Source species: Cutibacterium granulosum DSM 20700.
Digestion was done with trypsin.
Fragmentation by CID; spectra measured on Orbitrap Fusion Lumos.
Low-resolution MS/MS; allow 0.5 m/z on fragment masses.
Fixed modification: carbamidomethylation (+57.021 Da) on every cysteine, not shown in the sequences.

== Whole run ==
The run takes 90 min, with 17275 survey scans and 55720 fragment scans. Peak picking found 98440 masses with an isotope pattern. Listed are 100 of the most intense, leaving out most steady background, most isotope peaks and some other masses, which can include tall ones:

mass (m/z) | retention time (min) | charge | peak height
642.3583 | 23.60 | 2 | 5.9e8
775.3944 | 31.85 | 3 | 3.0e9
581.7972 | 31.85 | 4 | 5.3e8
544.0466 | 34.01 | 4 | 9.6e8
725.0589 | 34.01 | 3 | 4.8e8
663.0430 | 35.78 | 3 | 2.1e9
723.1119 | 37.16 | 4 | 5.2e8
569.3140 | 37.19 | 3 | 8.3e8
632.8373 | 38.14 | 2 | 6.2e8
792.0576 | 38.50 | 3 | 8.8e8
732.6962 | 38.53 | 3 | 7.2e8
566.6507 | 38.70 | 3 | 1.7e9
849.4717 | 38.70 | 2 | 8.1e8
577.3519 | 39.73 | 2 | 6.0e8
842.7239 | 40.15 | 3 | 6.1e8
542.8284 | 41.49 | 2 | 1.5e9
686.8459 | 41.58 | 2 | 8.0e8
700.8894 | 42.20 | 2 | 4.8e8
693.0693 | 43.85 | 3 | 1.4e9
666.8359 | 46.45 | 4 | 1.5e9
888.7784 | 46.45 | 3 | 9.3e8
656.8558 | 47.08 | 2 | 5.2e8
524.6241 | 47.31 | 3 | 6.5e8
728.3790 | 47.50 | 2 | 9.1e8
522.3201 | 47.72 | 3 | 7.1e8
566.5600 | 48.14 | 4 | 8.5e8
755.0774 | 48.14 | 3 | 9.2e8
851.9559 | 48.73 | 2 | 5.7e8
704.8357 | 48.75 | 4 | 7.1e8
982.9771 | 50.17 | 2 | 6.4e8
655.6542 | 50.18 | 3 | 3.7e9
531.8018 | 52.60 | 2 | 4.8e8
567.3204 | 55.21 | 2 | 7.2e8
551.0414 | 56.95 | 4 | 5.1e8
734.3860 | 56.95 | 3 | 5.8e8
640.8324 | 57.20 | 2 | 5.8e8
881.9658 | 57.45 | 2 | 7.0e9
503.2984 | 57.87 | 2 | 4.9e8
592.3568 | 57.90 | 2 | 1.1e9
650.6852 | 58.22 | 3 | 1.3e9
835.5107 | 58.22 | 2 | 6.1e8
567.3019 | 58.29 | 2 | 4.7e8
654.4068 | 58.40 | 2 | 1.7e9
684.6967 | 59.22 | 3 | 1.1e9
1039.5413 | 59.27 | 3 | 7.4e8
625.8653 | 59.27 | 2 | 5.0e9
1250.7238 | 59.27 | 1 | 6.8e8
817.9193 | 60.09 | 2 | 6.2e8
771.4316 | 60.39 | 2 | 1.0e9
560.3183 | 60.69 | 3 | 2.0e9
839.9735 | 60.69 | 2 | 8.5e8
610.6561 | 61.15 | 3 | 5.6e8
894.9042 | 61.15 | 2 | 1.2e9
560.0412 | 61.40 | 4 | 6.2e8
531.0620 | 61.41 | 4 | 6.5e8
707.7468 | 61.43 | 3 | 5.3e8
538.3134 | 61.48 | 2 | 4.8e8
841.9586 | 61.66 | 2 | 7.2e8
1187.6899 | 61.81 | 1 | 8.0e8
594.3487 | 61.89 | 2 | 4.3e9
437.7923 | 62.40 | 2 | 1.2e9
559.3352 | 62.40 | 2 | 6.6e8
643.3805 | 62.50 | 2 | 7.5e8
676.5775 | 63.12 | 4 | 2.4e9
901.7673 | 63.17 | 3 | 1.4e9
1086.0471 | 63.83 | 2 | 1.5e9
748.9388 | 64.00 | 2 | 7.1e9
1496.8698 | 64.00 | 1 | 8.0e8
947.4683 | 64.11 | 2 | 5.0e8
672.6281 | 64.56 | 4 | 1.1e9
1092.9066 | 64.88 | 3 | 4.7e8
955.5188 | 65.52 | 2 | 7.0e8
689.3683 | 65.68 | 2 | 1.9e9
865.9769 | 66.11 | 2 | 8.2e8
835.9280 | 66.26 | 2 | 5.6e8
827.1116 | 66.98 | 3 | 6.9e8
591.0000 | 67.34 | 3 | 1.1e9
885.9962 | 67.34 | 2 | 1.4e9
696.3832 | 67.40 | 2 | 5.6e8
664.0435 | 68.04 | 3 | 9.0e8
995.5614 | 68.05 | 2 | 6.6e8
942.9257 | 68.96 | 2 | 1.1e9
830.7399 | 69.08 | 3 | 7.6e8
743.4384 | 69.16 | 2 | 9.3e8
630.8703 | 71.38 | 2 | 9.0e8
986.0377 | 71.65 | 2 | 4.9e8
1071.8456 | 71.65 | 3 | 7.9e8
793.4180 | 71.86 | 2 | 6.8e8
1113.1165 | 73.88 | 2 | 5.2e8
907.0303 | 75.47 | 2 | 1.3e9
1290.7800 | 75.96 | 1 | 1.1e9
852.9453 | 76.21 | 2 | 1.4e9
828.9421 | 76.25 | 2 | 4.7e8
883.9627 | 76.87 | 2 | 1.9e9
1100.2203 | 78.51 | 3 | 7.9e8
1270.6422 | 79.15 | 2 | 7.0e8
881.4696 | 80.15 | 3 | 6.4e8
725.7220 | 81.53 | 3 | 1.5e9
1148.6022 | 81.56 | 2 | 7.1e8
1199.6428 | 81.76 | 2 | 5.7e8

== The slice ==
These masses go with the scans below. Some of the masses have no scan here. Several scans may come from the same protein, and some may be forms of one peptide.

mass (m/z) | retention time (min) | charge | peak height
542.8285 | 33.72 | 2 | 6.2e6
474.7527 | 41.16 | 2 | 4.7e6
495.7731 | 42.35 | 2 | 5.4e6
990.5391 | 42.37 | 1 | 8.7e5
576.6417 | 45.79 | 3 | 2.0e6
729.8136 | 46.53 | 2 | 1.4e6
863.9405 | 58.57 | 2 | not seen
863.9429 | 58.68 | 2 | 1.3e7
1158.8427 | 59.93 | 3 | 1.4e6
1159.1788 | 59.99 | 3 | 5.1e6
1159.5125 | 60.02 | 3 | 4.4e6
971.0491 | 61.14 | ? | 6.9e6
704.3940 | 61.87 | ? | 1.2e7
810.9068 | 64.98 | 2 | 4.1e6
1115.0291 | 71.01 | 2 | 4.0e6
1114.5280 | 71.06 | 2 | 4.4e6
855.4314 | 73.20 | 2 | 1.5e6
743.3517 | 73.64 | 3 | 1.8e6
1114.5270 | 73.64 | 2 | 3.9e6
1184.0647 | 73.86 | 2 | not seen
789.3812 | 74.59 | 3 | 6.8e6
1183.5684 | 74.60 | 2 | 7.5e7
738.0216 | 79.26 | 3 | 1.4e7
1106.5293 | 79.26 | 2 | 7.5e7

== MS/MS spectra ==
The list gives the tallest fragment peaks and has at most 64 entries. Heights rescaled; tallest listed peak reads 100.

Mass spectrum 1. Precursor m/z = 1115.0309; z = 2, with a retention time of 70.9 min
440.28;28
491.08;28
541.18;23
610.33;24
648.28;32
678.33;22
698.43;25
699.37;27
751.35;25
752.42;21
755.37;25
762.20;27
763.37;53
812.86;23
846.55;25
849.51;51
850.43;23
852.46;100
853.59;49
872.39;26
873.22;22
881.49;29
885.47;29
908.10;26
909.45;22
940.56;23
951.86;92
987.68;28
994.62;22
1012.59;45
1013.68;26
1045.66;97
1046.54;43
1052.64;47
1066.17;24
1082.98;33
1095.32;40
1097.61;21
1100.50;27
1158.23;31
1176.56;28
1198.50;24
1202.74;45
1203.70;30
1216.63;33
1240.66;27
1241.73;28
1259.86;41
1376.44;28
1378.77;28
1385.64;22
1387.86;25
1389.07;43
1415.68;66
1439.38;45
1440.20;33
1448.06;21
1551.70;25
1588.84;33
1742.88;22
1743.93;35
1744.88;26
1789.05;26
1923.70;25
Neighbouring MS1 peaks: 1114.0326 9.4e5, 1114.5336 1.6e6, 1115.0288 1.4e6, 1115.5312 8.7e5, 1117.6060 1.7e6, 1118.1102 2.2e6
Annotation: 751.35 y6, 852.46 y7 +T, 951.86 y8 +V, 1052.64 y9 +T, 1240.66 y11 +MG, 1387.86 y12 +F, 1742.88 y15 +PEE, 1176.56 b11, 1588.84 b15-NH3, 853.59 y7 M+1
Sequences that fit:
  VTVDAPEEFMGTVTQM[+15.9949]MGLR with an M+1 precursor (confidence 40%)
  VTVDAPEEFMGTVTQMM[+15.9949]GLR with an M+1 precursor (confidence 35%)
Too few site-determining ions to place the modification firmly.
From: Large ribosomal subunit assembly factor BipA (bipA, U1FAX6), if the peptide is right

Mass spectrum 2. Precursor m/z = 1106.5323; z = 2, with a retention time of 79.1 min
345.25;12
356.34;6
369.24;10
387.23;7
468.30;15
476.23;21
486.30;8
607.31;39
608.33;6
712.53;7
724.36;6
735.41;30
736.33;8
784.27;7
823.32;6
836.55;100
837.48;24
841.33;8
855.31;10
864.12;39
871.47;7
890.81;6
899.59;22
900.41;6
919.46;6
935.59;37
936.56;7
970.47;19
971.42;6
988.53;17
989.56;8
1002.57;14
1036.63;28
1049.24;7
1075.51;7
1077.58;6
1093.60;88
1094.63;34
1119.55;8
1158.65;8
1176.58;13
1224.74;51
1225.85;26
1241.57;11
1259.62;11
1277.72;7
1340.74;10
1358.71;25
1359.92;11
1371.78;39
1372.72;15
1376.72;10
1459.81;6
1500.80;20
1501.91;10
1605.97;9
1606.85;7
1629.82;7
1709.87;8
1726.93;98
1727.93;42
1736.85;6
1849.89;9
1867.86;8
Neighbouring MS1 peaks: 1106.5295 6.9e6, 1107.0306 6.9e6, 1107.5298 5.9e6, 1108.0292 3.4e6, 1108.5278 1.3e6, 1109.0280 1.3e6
Annotation: 345.25 y3 +GLR, 476.23 y4 +M, 607.31 y5 +M, 735.41 y6 +Q, 836.55 y7 +T, 935.59 y8 +V, 1036.63 y9 +T, 1093.60 y10 +G, 1224.74 y11 +M, 1371.78 y12 +F, 1500.80 y13 +E, 1629.82 y14 +E, 1726.93 y15 +P, 864.12 y15²⁺, 899.59 y16²⁺ +A, 486.30 b5, 712.53 b7 +PE, 841.33 b8 +E, 988.53 b9 +F, 1119.55 b10 +M, 1176.58 b11 +G, 1277.72 b12 +T, 1376.72 b13 +V, 1605.97 b15 +TQ, 1736.85 b16 +M, 1867.86 b17 +M, 1075.51 y10-H2O, 1709.87 y15-NH3, 468.30 b5-H2O, 823.32 b8-H2O, 970.47 b9-H2O, 1158.65 b11-H2O, 1259.62 b12-H2O, 1358.71 b13-H2O, 1459.81 b14-H2O, 1849.89 b17-H2O, 387.23 a4, 608.33 y5 M+1, 736.33 y6 M+1, 837.48 y7 M+1, 936.56 y8 M+1, 971.42 b9-H2O M+1, 989.56 b9 M+1, 1094.63 y10 M+1, 1225.85 y11 M+1, 1372.72 y12 M+1, 1501.91 y13 M+1, 1606.85 b15 M+1, 1727.93 y15 M+1
Sequences that fit:
  VTVDAPEEFMGTVTQMMGLR (confidence 99%)
From: Large ribosomal subunit assembly factor BipA (bipA, U1FAX6)

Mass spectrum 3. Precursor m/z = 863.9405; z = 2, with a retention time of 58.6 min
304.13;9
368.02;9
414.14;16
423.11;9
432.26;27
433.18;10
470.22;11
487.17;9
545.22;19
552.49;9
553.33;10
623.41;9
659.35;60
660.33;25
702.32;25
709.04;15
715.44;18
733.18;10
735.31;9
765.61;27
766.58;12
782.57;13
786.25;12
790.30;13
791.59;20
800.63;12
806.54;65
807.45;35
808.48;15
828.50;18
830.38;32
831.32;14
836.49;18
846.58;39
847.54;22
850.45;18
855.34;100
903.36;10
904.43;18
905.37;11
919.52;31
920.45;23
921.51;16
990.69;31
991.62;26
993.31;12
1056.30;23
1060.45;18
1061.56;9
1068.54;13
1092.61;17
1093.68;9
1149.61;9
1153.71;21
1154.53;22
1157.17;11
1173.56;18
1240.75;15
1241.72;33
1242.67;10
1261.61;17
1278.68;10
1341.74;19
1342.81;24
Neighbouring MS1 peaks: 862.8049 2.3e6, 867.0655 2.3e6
Annotation: 304.13 y2 +ER, 432.26 y3 +Q, 545.22 y4 +L, 659.35 y5 +N, 806.54 y6 +F, 919.52 y7 +L, 990.69 y8 +A, 1153.71 y9 +Y, 1240.75 y10 +S, 1341.74 y11 +T, 487.17 b5, 1068.54 b10, 470.22 b5-NH3, 904.43 b9-NH3, 1278.68 b12-NH3, 855.34 p-H2O²⁺, 433.18 y3 M+1, 660.33 y5 M+1, 807.45 y6 M+1, 905.37 b9-NH3 M+1
Sequences that fit:
  QGTVTSYALFNLQER (confidence 99%)
From: Large ribosomal subunit assembly factor BipA (bipA, U1FAX6)

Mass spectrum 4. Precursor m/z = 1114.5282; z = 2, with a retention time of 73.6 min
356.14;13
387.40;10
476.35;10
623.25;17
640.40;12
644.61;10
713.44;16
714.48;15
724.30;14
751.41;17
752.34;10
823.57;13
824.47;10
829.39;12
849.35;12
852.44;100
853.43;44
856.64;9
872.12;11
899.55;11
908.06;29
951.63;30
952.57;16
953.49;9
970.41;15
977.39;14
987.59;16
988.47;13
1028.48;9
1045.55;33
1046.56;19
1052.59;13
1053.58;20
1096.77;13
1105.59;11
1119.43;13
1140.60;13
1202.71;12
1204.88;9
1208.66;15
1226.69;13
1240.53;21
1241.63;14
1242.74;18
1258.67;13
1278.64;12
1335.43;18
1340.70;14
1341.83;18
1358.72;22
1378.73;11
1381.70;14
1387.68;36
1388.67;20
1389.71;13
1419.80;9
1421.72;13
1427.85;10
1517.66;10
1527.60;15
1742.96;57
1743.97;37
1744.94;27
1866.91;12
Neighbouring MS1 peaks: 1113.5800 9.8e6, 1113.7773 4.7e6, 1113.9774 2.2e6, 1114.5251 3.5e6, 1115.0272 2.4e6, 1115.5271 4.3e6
Relative to scan 2, the neutral mass is about 15.99 Da heavier. Shared peaks include scan 2's b10 and y4. Moved by the same mass: scan 2's y5 to 623.25, y6 to 751.41, y7 to 852.44, y8 to 951.63, y9 to 1052.59.
Annotation: 476.35 y4, 623.25 y5 +M[+15.9949], 751.41 y6 +Q, 852.44 y7 +T, 951.63 y8 +V, 1052.59 y9 +T, 1240.53 y11 +MG, 1387.68 y12 +F, 1742.96 y15 +PEE, 872.12 y15²⁺, 1119.43 b10, 970.41 b9-H2O, 1358.72 b13-H2O, 1866.91 b17-NH3, 823.57 y14²⁺ or b8-H2O, 1105.59 p-H2O²⁺, 752.34 y6 M+1, 853.43 y7 M+1, 952.57 y8 M+1, 1241.63 y11 M+1, 1388.67 y12 M+1, 1743.97 y15 M+1
Sequences that fit:
  VTVDAPEEFMGTVTQM[+15.9949]MGLR (confidence 85%)
  VTVDAPEEFMGTVTQMM[+15.9949]GLR (confidence 10%)
Too few site-determining ions to place the modification firmly.
From: Large ribosomal subunit assembly factor BipA (bipA, U1FAX6)

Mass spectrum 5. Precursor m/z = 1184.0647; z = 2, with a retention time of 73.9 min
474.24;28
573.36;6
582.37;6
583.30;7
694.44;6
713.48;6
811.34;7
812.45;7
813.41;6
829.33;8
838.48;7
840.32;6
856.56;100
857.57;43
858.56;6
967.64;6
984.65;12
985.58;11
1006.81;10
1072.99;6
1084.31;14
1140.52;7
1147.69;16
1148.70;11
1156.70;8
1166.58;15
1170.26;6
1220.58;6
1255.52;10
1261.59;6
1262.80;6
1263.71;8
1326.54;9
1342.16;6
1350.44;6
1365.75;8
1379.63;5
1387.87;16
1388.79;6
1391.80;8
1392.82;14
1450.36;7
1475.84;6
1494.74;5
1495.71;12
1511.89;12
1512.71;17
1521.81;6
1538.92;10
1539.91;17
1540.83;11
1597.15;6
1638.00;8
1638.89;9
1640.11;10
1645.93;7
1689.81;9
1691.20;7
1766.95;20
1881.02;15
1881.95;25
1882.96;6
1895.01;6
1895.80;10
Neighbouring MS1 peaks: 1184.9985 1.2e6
Annotation: 474.24 y4, 856.56 y7 +PWV, 984.65 y8 +Q, 1147.69 y9 +Y, 1262.80 y10 +D, 1391.80 y11 +E, 1538.92 y12 +F, 1638.00 y13 +V, 1766.95 y14 +Q[+0.9840], 1881.02 y15 +N, 1006.81 y16²⁺ +M, 1220.58 b11, 1511.89 b13 +YQ, 838.48 y7-H2O, 967.64 y8-NH3, 1521.81 y12-NH3, 583.30 b6-H2O, 713.48 b7-NH3, 811.34 b8-H2O, 812.45 b8-NH3, 1365.75 b12-H2O, 1494.74 b13-NH3, 857.57 y7 M+1, 1148.70 y9 M+1, 1638.89 y13 M+1
Sequences that fit:
  GQGIMNQ[+0.9840]VFEDYQPWVGELR (confidence 80%)
  GQGIMN[+0.9840]QVFEDYQPWVGELR (confidence 15%)
Too few site-determining ions to place the modification firmly.
From: Large ribosomal subunit assembly factor BipA (bipA, U1FAX6)

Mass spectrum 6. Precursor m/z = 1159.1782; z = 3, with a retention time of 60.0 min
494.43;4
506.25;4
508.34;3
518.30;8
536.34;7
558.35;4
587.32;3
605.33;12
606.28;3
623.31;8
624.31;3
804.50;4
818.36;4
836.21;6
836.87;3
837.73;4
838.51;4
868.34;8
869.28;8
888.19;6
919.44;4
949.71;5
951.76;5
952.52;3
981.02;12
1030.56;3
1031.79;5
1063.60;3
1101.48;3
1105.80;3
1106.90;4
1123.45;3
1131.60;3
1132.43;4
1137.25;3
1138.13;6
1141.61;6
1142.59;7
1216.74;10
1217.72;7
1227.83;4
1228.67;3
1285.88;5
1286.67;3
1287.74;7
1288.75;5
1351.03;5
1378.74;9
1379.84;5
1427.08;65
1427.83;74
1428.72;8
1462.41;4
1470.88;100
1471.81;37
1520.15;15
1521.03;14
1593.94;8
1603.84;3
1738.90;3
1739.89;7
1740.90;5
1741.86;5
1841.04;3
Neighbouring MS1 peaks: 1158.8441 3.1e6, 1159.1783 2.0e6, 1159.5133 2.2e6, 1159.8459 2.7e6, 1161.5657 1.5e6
Annotation: 558.35 y5, 804.50 y7 +MD, 919.44 y8 +D, 1131.60 y10 +PD, 1287.74 y11 +R, 888.19 y16²⁺, 1031.79 y19²⁺ +GMV, 1378.74 y25²⁺, 1427.08 y26²⁺ +P, 1470.88 y27²⁺ +S, 981.02 y27³⁺, 1520.15 y28²⁺ +V, 1593.94 y29²⁺ +F, 536.34 b5, 623.31 b6 +S, 518.30 b5-H2O, 605.33 b6-H2O, 606.28 b6-H2O M+1, 624.31 b6 M+1, 1288.75 y11 M+1
Sequences that fit:
  GTMFVSPGEDTYEGMVVGEN[+0.9840]SRPDDMDVNPTK (confidence 50%)
From: Large ribosomal subunit assembly factor BipA (bipA, U1FAX6), if the peptide is right

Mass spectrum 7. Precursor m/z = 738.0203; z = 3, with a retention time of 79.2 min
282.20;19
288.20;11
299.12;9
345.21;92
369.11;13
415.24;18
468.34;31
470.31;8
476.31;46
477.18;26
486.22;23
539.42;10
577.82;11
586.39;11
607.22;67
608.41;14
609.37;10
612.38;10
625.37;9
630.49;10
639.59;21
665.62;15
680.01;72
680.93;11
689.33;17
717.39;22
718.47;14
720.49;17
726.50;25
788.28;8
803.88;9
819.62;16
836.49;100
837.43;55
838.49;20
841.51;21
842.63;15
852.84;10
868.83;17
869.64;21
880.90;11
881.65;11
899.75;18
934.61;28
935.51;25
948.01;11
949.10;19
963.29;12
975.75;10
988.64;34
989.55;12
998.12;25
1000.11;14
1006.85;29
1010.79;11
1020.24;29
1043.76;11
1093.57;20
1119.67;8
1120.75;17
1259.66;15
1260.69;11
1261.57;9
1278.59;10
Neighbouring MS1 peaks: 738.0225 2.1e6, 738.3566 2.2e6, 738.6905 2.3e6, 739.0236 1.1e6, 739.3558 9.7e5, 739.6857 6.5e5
The same neutral mass as scan 2, in a different charge state and at about the same time. Recurring here: that scan's b10, y3, y4, y5, y7, y8, y10 and y16²⁺.
Annotation: 288.20 y2 +LR, 345.21 y3 +G, 476.31 y4 +M, 607.22 y5 +M, 836.49 y7 +TQ, 935.51 y8 +V, 1093.57 y10 +GT, 899.75 y16²⁺, 415.24 b4, 486.22 b5 +A, 841.51 b8 +PEE, 988.64 b9 +F, 1119.67 b10 +M, 639.59 b12²⁺ +GT, 868.83 b16²⁺, 934.61 b17²⁺ +M, 963.29 b18²⁺ +G, 717.39 y6-H2O, 282.20 b3-H2O, 630.49 b12-H2O²⁺, 680.01 b13-H2O²⁺, 468.34 y8²⁺ or b5-H2O, 608.41 y5 M+1, 718.47 y6-H2O M+1, 837.43 y7 M+1, 842.63 b8 M+1, 989.55 b9 M+1
Sequences that fit:
  VTVDAPEEFMGTVTQMMGLR (confidence 99%)
From: Large ribosomal subunit assembly factor BipA (bipA, U1FAX6)

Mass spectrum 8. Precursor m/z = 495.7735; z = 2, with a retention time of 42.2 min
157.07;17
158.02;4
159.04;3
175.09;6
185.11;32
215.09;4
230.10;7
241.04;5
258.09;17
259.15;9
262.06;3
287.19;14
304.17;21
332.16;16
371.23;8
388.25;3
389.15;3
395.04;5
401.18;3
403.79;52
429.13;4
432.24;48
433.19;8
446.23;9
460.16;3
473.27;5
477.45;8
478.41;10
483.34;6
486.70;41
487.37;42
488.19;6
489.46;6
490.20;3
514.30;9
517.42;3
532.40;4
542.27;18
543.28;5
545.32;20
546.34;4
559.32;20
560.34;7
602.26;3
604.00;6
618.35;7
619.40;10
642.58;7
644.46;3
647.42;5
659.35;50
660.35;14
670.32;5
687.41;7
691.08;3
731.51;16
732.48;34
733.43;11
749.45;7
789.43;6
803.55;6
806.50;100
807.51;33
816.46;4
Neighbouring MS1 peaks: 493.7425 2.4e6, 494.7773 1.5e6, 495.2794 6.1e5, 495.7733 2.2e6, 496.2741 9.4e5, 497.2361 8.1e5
Against scan 3, the neutral mass is about 736.33 Da lighter. Shared peaks include that scan's y3, y4, y5 and y6. Shifted by that mass: scan 3's b10 to 332.16 (b3 here).
Annotation: 175.09 y1 +R, 432.24 y3 +QE, 545.32 y4 +L, 659.35 y5 +N, 806.50 y6 +F, 403.79 y6²⁺, 185.11 b2 +AL, 332.16 b3 +F, 446.23 b4 +N, 559.32 b5 +L, 687.41 b6 +Q, 816.46 b7 +E, 287.19 y2-NH3, 789.43 y6-NH3, 429.13 b4-NH3, 542.27 b5-NH3, 670.32 b6-NH3, 157.07 y1-H2O or a2, 304.17 y2 or a3, 486.70 p-H2O²⁺, 433.19 y3 M+1, 543.28 b5-NH3 M+1, 546.34 y4 M+1, 560.34 b5 M+1, 660.35 y5 M+1, 807.51 y6 M+1
Sequences that fit:
  ALFNLQER (confidence 99%)
From: Large ribosomal subunit assembly factor BipA (bipA, U1FAX6)

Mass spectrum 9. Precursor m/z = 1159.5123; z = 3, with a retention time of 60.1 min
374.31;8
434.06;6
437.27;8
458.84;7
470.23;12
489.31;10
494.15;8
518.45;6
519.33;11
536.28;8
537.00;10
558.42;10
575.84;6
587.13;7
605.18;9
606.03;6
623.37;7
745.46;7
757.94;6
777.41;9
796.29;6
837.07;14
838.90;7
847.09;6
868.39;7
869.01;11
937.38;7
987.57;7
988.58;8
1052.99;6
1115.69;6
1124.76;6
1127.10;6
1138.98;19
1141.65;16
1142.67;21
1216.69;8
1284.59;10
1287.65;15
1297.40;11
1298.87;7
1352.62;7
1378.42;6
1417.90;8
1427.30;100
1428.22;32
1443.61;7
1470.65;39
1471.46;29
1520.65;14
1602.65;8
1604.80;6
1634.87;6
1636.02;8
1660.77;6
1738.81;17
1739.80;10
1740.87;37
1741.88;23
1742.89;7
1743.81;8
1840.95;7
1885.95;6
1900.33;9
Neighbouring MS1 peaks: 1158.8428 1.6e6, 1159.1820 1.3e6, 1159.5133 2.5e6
Annotation: 558.42 y5, 1287.65 y11, 745.46 y13²⁺ +N[+0.9840]S, 937.38 y17²⁺, 1427.30 y26²⁺, 1470.65 y27²⁺ +S, 1520.65 y28²⁺ +V, 437.27 b4, 536.28 b5 +V, 623.37 b6 +S, 777.41 b8 +PG, 1602.65 b15, 605.18 b6-H2O, 1443.61 a14
Sequences that fit:
  GTMFVSPGEDTYEGMVVGEN[+0.9840]SRPDDMDVNPTK with an M+1 precursor (confidence 70%)
  GTMFVSPGEDTYEGMVVGENSRPDDMDVN[+0.9840]PTK with an M+1 precursor (confidence 10%)
From: Large ribosomal subunit assembly factor BipA (bipA, U1FAX6), if the peptide is right

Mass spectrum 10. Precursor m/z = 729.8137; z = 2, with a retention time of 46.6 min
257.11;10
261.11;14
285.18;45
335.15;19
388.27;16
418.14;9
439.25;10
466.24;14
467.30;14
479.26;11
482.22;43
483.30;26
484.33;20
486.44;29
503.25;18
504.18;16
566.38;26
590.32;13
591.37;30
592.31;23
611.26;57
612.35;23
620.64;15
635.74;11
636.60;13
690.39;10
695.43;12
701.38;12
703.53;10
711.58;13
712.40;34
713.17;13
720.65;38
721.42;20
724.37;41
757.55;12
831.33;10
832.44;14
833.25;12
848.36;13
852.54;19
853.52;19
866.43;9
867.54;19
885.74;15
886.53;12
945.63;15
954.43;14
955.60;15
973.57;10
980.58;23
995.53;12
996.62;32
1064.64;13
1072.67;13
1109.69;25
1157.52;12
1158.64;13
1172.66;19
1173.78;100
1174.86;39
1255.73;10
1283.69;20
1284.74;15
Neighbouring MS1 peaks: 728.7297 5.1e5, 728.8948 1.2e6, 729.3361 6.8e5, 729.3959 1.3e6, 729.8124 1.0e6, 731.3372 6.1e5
Annotation: 335.15 y2 +CR, 482.22 y3 +F, 611.26 y4 +E, 724.37 y5 +L, 852.54 y6 +Q, 980.58 y7 +Q, 479.26 b4, 848.36 b7 +QQL, 590.32 b5-NH3, 831.33 b7-NH3, 720.65 p-H2O²⁺, 612.35 y4 M+1
Sequences that fit:
  MSMEQQLEFCR (confidence 99%)
From: Large ribosomal subunit assembly factor BipA (bipA, U1FAX6)

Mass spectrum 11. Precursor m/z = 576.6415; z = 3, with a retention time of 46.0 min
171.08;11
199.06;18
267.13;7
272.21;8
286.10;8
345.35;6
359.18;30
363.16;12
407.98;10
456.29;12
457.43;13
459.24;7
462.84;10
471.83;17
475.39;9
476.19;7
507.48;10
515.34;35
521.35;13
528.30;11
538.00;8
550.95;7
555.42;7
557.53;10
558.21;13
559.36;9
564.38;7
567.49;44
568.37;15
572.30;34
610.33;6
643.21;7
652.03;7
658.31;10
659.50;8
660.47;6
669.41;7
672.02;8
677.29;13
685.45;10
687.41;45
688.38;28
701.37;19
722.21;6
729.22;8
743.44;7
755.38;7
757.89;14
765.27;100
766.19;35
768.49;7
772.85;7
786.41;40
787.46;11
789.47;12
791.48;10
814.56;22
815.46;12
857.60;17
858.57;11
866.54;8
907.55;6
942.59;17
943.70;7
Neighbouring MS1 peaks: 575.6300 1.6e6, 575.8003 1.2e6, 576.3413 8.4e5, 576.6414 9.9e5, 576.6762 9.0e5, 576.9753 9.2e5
Annotation: 272.21 y2 +PR, 359.18 y3 +S, 572.30 y6 +GGV, 687.41 y7 +D, 786.41 y8 +V, 701.37 b6, 407.98 b7²⁺ +L, 942.59 b8 +Q, 471.83 b8²⁺, 521.35 b9²⁺ +V, 685.45 b13²⁺, 729.22 b14²⁺ +S, 555.42 y6-NH3, 669.41 y7-H2O, 462.84 b8-H2O²⁺, 515.34 y5 or b5, 787.46 y8 M+1, 943.70 b8 M+1
Sequences that fit:
  TGKDIWLQVDGGVSPR (confidence 99%)
From: Ribulose-phosphate 3-epimerase (rpe, U1GN83)

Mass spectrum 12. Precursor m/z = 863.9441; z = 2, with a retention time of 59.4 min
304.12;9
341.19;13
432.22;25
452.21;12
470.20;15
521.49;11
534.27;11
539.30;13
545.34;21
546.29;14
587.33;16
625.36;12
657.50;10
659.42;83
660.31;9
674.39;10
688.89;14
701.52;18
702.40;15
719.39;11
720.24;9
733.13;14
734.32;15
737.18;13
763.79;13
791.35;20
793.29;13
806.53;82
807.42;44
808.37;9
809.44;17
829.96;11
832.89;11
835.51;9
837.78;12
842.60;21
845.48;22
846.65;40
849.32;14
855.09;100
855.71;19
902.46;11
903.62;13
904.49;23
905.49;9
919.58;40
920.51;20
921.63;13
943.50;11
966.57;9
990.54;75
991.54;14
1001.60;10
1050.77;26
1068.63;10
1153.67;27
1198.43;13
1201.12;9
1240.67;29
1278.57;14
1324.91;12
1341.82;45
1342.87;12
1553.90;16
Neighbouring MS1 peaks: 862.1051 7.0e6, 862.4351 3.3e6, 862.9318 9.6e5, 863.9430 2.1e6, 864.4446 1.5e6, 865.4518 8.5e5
The same precursor as scan 3. Recurring here: scan 3's y4, y5, y6, y7, y8, y9, y10 and y11.
Annotation: 304.12 y2 +ER, 432.22 y3 +Q, 545.34 y4 +L, 659.42 y5 +N, 806.53 y6 +F, 919.58 y7 +L, 990.54 y8 +A, 1153.67 y9 +Y, 1240.67 y10 +S, 1341.82 y11 +T, 1068.63 b10, 470.20 b5-NH3, 719.39 b7-H2O, 904.49 b9-NH3, 855.09 p-H2O²⁺, 660.31 y5 M+1, 807.42 y6 M+1, 905.49 b9-NH3 M+1, 920.51 y7 M+1, 991.54 y8 M+1, 1342.87 y11 M+1
Sequences that fit:
  QGTVTSYALFNLQER (confidence 99%)
From: Large ribosomal subunit assembly factor BipA (bipA, U1FAX6)

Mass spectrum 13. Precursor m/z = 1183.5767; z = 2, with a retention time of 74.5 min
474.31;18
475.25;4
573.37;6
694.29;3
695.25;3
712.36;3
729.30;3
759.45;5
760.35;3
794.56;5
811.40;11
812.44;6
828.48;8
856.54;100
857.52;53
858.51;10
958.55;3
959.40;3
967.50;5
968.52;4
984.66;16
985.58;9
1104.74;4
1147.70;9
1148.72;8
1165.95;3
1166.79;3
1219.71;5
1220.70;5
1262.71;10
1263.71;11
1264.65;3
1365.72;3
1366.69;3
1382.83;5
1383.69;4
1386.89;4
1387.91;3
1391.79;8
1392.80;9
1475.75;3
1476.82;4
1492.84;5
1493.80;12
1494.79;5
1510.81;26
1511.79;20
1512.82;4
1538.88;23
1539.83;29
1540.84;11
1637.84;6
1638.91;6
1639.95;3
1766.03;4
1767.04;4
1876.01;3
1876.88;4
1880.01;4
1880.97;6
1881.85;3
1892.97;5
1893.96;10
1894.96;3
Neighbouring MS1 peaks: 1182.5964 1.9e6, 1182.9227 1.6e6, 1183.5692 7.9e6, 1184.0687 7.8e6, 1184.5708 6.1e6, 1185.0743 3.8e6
Annotation: 474.31 y4, 759.45 y6 +WV, 856.54 y7 +P, 984.66 y8 +Q, 1147.70 y9 +Y, 1262.71 y10 +D, 1391.79 y11 +E, 1538.88 y12 +F, 1637.84 y13 +V, 1766.03 y14 +Q, 1880.01 y15 +N, 729.30 b7, 828.48 b8 +V, 1104.74 b10 +FE, 1219.71 b11 +D, 1382.83 b12 +Y, 1510.81 b13 +Q, 1892.97 b16 +PWV, 967.50 y8-NH3, 712.36 b7-NH3, 811.40 b8-NH3, 958.55 b9-NH3, 1365.72 b12-NH3, 1492.84 b13-H2O, 1493.80 b13-NH3, 1876.01 b16-NH3, 475.25 y4 M+1, 760.35 y6 M+1, 812.44 b8-NH3 M+1, 857.52 y7 M+1, 968.52 y8-NH3 M+1, 985.58 y8 M+1, 1148.72 y9 M+1, 1366.69 b12-NH3 M+1, 1383.69 b12 M+1, 1392.80 y11 M+1, 1494.79 b13-NH3 M+1, 1511.79 b13 M+1, 1638.91 y13 M+1, 1767.04 y14 M+1
Sequences that fit:
  GQGIMNQVFEDYQPWVGELR (confidence 90%)
From: Large ribosomal subunit assembly factor BipA (bipA, U1FAX6)

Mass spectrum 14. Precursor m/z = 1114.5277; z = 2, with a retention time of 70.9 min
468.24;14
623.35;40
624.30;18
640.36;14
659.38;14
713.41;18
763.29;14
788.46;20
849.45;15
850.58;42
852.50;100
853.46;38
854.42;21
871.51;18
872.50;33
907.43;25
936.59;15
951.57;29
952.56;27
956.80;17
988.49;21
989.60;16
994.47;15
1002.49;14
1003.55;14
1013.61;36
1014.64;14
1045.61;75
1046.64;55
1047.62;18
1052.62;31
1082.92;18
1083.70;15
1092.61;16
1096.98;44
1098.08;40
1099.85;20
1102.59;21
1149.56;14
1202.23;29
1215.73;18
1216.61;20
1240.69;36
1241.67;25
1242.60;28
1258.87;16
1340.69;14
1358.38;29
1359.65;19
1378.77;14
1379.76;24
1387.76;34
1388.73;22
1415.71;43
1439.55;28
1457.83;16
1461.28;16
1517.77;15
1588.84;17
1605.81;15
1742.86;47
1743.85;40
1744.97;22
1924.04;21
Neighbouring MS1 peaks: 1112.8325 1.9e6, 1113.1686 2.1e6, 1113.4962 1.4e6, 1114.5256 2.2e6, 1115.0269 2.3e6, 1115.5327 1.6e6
Same precursor as scan 4, but 3 min earlier. A modification may sit on another residue here, which would move the fragments between the two sites. The peaks in common include that scan's y5, y7, y8, y9, y11, y12 and y15.
Annotation: 623.35 y5, 852.50 y7 +TQ, 951.57 y8 +V, 1052.62 y9 +T, 1240.69 y11 +MG, 1387.76 y12 +F, 1742.86 y15 +PEE, 907.43 y16²⁺ +A, 988.49 b9, 1605.81 b15, 1092.61 y10-NH3, 468.24 b5-H2O, 1588.84 b15-NH3, 624.30 y5 M+1, 853.46 y7 M+1, 989.60 b9 M+1, 1241.67 y11 M+1, 1388.73 y12 M+1, 1743.85 y15 M+1
Sequences that fit:
  VTVDAPEEFMGTVTQMM[+15.9949]GLR (confidence 65%)
  VTVDAPEEFMGTVTQM[+15.9949]MGLR (confidence 25%)
Too few site-determining ions to place the modification firmly.
From: Large ribosomal subunit assembly factor BipA (bipA, U1FAX6)

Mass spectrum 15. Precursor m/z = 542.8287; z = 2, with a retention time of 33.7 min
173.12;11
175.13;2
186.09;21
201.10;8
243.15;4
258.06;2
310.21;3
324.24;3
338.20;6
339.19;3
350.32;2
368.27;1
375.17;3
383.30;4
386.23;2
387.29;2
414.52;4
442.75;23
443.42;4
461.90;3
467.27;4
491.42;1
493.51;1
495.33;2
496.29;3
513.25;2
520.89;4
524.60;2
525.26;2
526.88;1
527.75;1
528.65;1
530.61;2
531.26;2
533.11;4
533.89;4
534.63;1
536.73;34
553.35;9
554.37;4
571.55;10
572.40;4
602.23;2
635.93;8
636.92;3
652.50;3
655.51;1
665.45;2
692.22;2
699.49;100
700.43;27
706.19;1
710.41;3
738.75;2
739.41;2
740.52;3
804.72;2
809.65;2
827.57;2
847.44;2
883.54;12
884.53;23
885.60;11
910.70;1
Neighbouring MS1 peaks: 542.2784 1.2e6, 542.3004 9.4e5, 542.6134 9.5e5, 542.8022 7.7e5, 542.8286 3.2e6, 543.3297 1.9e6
Annotation: 175.13 y1 +R, 375.17 y3 +VT, 699.49 y6 +PQV, 827.57 y7 +K, 884.53 y8 +G, 442.75 y8²⁺, 201.10 b2 +TV, 386.23 b4 +GK, 710.41 b7 +PQV, 173.12 a2, 533.89 p-H2O²⁺, 700.43 y6 M+1, 885.60 y8 M+1
Sequences that fit:
  TVGKPQVVTR (confidence 99%)
From: Large ribosomal subunit assembly factor BipA (bipA, U1FAX6)

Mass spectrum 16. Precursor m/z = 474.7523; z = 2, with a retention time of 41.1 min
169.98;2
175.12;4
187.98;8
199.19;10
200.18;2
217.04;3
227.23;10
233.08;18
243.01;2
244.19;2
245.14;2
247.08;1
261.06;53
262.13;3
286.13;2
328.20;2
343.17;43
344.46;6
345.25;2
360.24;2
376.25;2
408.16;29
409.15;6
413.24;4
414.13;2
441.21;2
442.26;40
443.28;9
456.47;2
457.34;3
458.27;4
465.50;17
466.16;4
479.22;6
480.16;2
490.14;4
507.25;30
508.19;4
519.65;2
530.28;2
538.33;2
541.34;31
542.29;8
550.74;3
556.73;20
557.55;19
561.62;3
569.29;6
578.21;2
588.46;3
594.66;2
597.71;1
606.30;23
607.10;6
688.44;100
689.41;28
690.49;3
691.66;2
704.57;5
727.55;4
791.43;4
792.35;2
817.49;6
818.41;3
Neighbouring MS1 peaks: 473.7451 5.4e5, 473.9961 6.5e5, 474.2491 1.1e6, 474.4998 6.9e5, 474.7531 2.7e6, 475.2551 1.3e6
Annotation: 175.12 y1 +R, 343.17 y3 +PA, 442.26 y4 +V, 541.34 y5 +V, 688.44 y6 +F, 817.49 y7 +E, 261.06 b2 +ME, 408.16 b3 +F, 507.25 b4 +V, 606.30 b5 +V, 243.01 b2-H2O, 233.08 a2, 479.22 a4, 409.15 b3 M+1, 443.28 y4 M+1, 508.19 b4 M+1, 542.29 y5 M+1, 607.10 b5 M+1, 689.41 y6 M+1, 818.41 y7 M+1
Sequences that fit:
  MEFVVPAR (confidence 99%)
From: Large ribosomal subunit assembly factor BipA (bipA, U1FAX6)

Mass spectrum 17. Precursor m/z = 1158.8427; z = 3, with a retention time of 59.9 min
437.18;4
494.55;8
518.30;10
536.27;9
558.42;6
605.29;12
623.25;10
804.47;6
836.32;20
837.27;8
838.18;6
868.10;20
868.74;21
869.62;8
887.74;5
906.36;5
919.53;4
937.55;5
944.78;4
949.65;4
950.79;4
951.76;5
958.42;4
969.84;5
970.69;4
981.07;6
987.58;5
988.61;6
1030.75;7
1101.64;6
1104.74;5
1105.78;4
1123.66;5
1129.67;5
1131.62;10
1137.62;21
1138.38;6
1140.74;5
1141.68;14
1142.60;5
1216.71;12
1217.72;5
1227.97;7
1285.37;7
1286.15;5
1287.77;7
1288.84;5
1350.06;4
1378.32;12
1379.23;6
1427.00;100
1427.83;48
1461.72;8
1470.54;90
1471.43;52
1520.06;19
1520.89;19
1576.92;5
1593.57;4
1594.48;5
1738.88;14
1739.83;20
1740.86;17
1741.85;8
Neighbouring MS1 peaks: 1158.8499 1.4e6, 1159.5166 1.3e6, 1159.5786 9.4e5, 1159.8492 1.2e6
Annotation: 558.42 y5, 804.47 y7 +MD, 919.53 y8 +D, 1131.62 y10 +PD, 1287.77 y11 +R, 887.74 y16²⁺, 1378.32 y25²⁺, 1427.00 y26²⁺ +P, 1470.54 y27²⁺ +S, 1520.06 y28²⁺ +V, 437.18 b4, 536.27 b5 +V, 623.25 b6 +S, 906.36 b9 +PGE, 605.29 b6-H2O, 1288.84 y11 M+1
Sequences that fit:
  GTMFVSPGEDTYEGMVVGENSRPDDMDVNPTK (confidence 99%)
From: Large ribosomal subunit assembly factor BipA (bipA, U1FAX6)

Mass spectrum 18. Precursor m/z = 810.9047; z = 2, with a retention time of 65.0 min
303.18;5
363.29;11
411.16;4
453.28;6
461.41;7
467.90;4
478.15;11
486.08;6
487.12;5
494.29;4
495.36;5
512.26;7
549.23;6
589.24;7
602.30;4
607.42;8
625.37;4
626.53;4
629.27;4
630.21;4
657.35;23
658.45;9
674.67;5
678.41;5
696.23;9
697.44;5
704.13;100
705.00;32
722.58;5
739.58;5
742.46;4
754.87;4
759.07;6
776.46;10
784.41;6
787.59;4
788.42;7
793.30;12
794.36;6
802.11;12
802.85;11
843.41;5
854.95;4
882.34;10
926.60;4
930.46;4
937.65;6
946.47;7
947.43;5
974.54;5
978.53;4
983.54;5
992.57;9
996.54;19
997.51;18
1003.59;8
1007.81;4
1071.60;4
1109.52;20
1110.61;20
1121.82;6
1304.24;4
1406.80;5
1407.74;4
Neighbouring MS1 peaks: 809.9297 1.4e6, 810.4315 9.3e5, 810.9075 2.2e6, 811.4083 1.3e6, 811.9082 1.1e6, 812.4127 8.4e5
Annotation: 363.29 y3 +MGR, 478.15 y4 +D, 549.23 y5 +A, 696.23 y6 +F, 882.34 y8 +AD, 996.54 y9 +N, 1109.52 y10 +L, 704.13 y13²⁺ +PSI, 512.26 b5, 625.37 b6 +L, 793.30 y7-H2O, 494.29 b5-H2O, 607.42 b6-H2O, 802.11 p-H2O²⁺, 802.85 p-NH3²⁺
Sequences that fit:
  ITPSILNADFADMGR (confidence 99%)
From: Ribulose-phosphate 3-epimerase (rpe, U1GN83)

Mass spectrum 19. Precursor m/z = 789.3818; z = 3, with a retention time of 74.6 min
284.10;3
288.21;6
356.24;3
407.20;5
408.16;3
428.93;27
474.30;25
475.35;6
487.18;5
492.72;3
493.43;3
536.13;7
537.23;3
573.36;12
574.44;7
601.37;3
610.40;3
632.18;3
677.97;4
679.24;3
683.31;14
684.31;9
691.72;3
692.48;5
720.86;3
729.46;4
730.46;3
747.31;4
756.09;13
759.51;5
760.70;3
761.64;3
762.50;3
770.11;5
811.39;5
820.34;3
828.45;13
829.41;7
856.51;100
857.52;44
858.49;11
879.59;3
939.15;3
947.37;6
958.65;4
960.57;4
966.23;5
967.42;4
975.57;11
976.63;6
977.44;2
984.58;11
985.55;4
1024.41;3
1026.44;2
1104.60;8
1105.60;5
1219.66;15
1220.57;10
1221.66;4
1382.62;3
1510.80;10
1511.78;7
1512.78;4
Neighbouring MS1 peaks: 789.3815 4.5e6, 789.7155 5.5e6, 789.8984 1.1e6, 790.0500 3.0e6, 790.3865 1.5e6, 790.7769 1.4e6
Same neutral mass as scan 13, in a different charge state and at about the same time. Shared peaks include scan 13's b10, b11, b12, b13, y4, y6, y7 and y8.
Annotation: 288.21 y2 +LR, 474.30 y4 +GE, 573.36 y5 +V, 759.51 y6 +W, 856.51 y7 +P, 428.93 y7²⁺, 984.58 y8 +Q, 770.11 y12²⁺, 356.24 b4, 487.18 b5 +M, 601.37 b6 +N, 729.46 b7 +Q, 828.45 b8 +V, 975.57 b9 +F, 1104.60 b10 +E, 1219.66 b11 +D, 610.40 b11²⁺, 1382.62 b12 +Y, 1510.80 b13 +Q, 756.09 b13²⁺, 811.39 b8-NH3, 475.35 y4 M+1, 760.70 y6 M+1, 829.41 b8 M+1, 857.52 y7 M+1, 976.63 b9 M+1, 985.55 y8 M+1, 1105.60 b10 M+1, 1220.57 b11 M+1, 1511.78 b13 M+1
Sequences that fit:
  GQGIMNQVFEDYQPWVGELR (confidence 99%)
From: Large ribosomal subunit assembly factor BipA (bipA, U1FAX6)

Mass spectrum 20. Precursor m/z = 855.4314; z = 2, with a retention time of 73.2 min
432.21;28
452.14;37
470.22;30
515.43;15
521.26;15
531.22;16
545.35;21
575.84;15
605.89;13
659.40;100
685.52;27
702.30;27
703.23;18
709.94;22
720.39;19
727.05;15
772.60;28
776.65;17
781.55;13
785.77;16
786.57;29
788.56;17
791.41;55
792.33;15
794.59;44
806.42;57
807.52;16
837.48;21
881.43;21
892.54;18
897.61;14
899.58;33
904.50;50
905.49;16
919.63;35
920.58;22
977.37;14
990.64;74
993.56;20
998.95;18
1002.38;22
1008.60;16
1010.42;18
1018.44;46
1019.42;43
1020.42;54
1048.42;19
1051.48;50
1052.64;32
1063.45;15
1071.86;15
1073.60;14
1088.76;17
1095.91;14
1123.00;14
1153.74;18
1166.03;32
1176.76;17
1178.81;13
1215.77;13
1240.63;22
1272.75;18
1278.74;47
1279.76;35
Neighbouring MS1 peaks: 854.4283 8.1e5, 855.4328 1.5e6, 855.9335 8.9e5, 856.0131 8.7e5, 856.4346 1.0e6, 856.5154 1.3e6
Compared with scan 3, this peptide measures about 17.02 Da lighter. Recurring here: that scan's y3, y4, y5, y6, y7, y8, y9 and y10. Moved by the same mass: that scan's b5 to 470.22, b10 to 1051.48.
Annotation: 432.21 y3 +QER, 545.35 y4 +L, 659.40 y5 +N, 806.42 y6 +F, 919.63 y7 +L, 990.64 y8 +A, 1153.74 y9 +Y, 1240.63 y10 +S, 470.22 b5, 720.39 b7 +SY, 791.41 b8 +A, 904.50 b9 +L, 1051.48 b10 +F, 1278.74 b12 +NL, 452.14 b5-H2O, 702.30 b7-H2O, 792.33 b8 M+1, 807.52 y6 M+1, 905.49 b9 M+1, 920.58 y7 M+1, 1052.64 b10 M+1, 1279.76 b12 M+1
Sequences that fit:
  [-17.0265]-QGTVTSYALFNLQER (confidence 99%)
From: Large ribosomal subunit assembly factor BipA (bipA, U1FAX6)

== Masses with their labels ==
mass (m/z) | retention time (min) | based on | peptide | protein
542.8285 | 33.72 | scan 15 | TVGKPQVVTR | bipA
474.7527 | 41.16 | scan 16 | MEFVVPAR | bipA
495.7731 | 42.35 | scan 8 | ALFNLQER | bipA
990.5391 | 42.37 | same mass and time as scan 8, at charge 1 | ALFNLQER | bipA
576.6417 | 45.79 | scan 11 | TGKDIWLQVDGGVSPR | rpe
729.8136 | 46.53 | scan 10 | MSMEQQLEFCR | bipA
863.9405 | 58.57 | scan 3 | QGTVTSYALFNLQER | bipA
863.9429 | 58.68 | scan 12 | QGTVTSYALFNLQER | bipA
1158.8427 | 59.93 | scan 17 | GTMFVSPGEDTYEGMVVGENSRPDDMDVNPTK | bipA
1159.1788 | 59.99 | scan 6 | GTMFVSPGEDTYEGMVVGEN[+0.9840]SRPDDMDVNPTK (uncertain) | bipA, if the peptide is right
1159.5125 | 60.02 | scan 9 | GTMFVSPGEDTYEGMVVGEN[+0.9840]SRPDDMDVNPTK with an M+1 precursor (uncertain) | bipA, if the peptide is right
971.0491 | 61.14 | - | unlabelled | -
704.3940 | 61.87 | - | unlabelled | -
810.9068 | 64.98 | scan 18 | ITPSILNADFADMGR | rpe
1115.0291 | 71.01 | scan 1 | VTVDAPEEFMGTVTQM[+15.9949]MGLR with an M+1 precursor (only a guess) | bipA, if the peptide is right
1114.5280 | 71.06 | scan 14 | VTVDAPEEFMGTVTQMM[+15.9949]GLR (site uncertain) | bipA
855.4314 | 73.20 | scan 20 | [-17.0265]-QGTVTSYALFNLQER | bipA
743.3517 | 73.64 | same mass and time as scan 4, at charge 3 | VTVDAPEEFMGTVTQM[+15.9949]MGLR (site uncertain) | bipA
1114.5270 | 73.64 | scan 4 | VTVDAPEEFMGTVTQM[+15.9949]MGLR (site uncertain) | bipA
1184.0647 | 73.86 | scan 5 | GQGIMNQ[+0.9840]VFEDYQPWVGELR (site uncertain) | bipA
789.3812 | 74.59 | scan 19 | GQGIMNQVFEDYQPWVGELR | bipA
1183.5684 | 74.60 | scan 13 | GQGIMNQVFEDYQPWVGELR | bipA
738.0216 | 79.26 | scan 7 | VTVDAPEEFMGTVTQMMGLR | bipA
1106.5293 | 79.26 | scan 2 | VTVDAPEEFMGTVTQMMGLR | bipA

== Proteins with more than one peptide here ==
- Scans 2, 3, 4, 5, 7, 8, 10, 12, 13, 14, 15, 16, 17, 19 and 20: 8 peptides of Large ribosomal subunit assembly factor BipA (bipA, U1FAX6). These scans cover residues 395-404, 417-436, 453-460, 475-494, 506-552 and 576-586 of its 620 residues. Scans 1, 6 and 9 may belong here too.
- Scans 11 and 18: 2 peptides of Ribulose-phosphate 3-epimerase (rpe, U1GN83). These scans cover residues 5-19 and 164-179 of its 220 residues.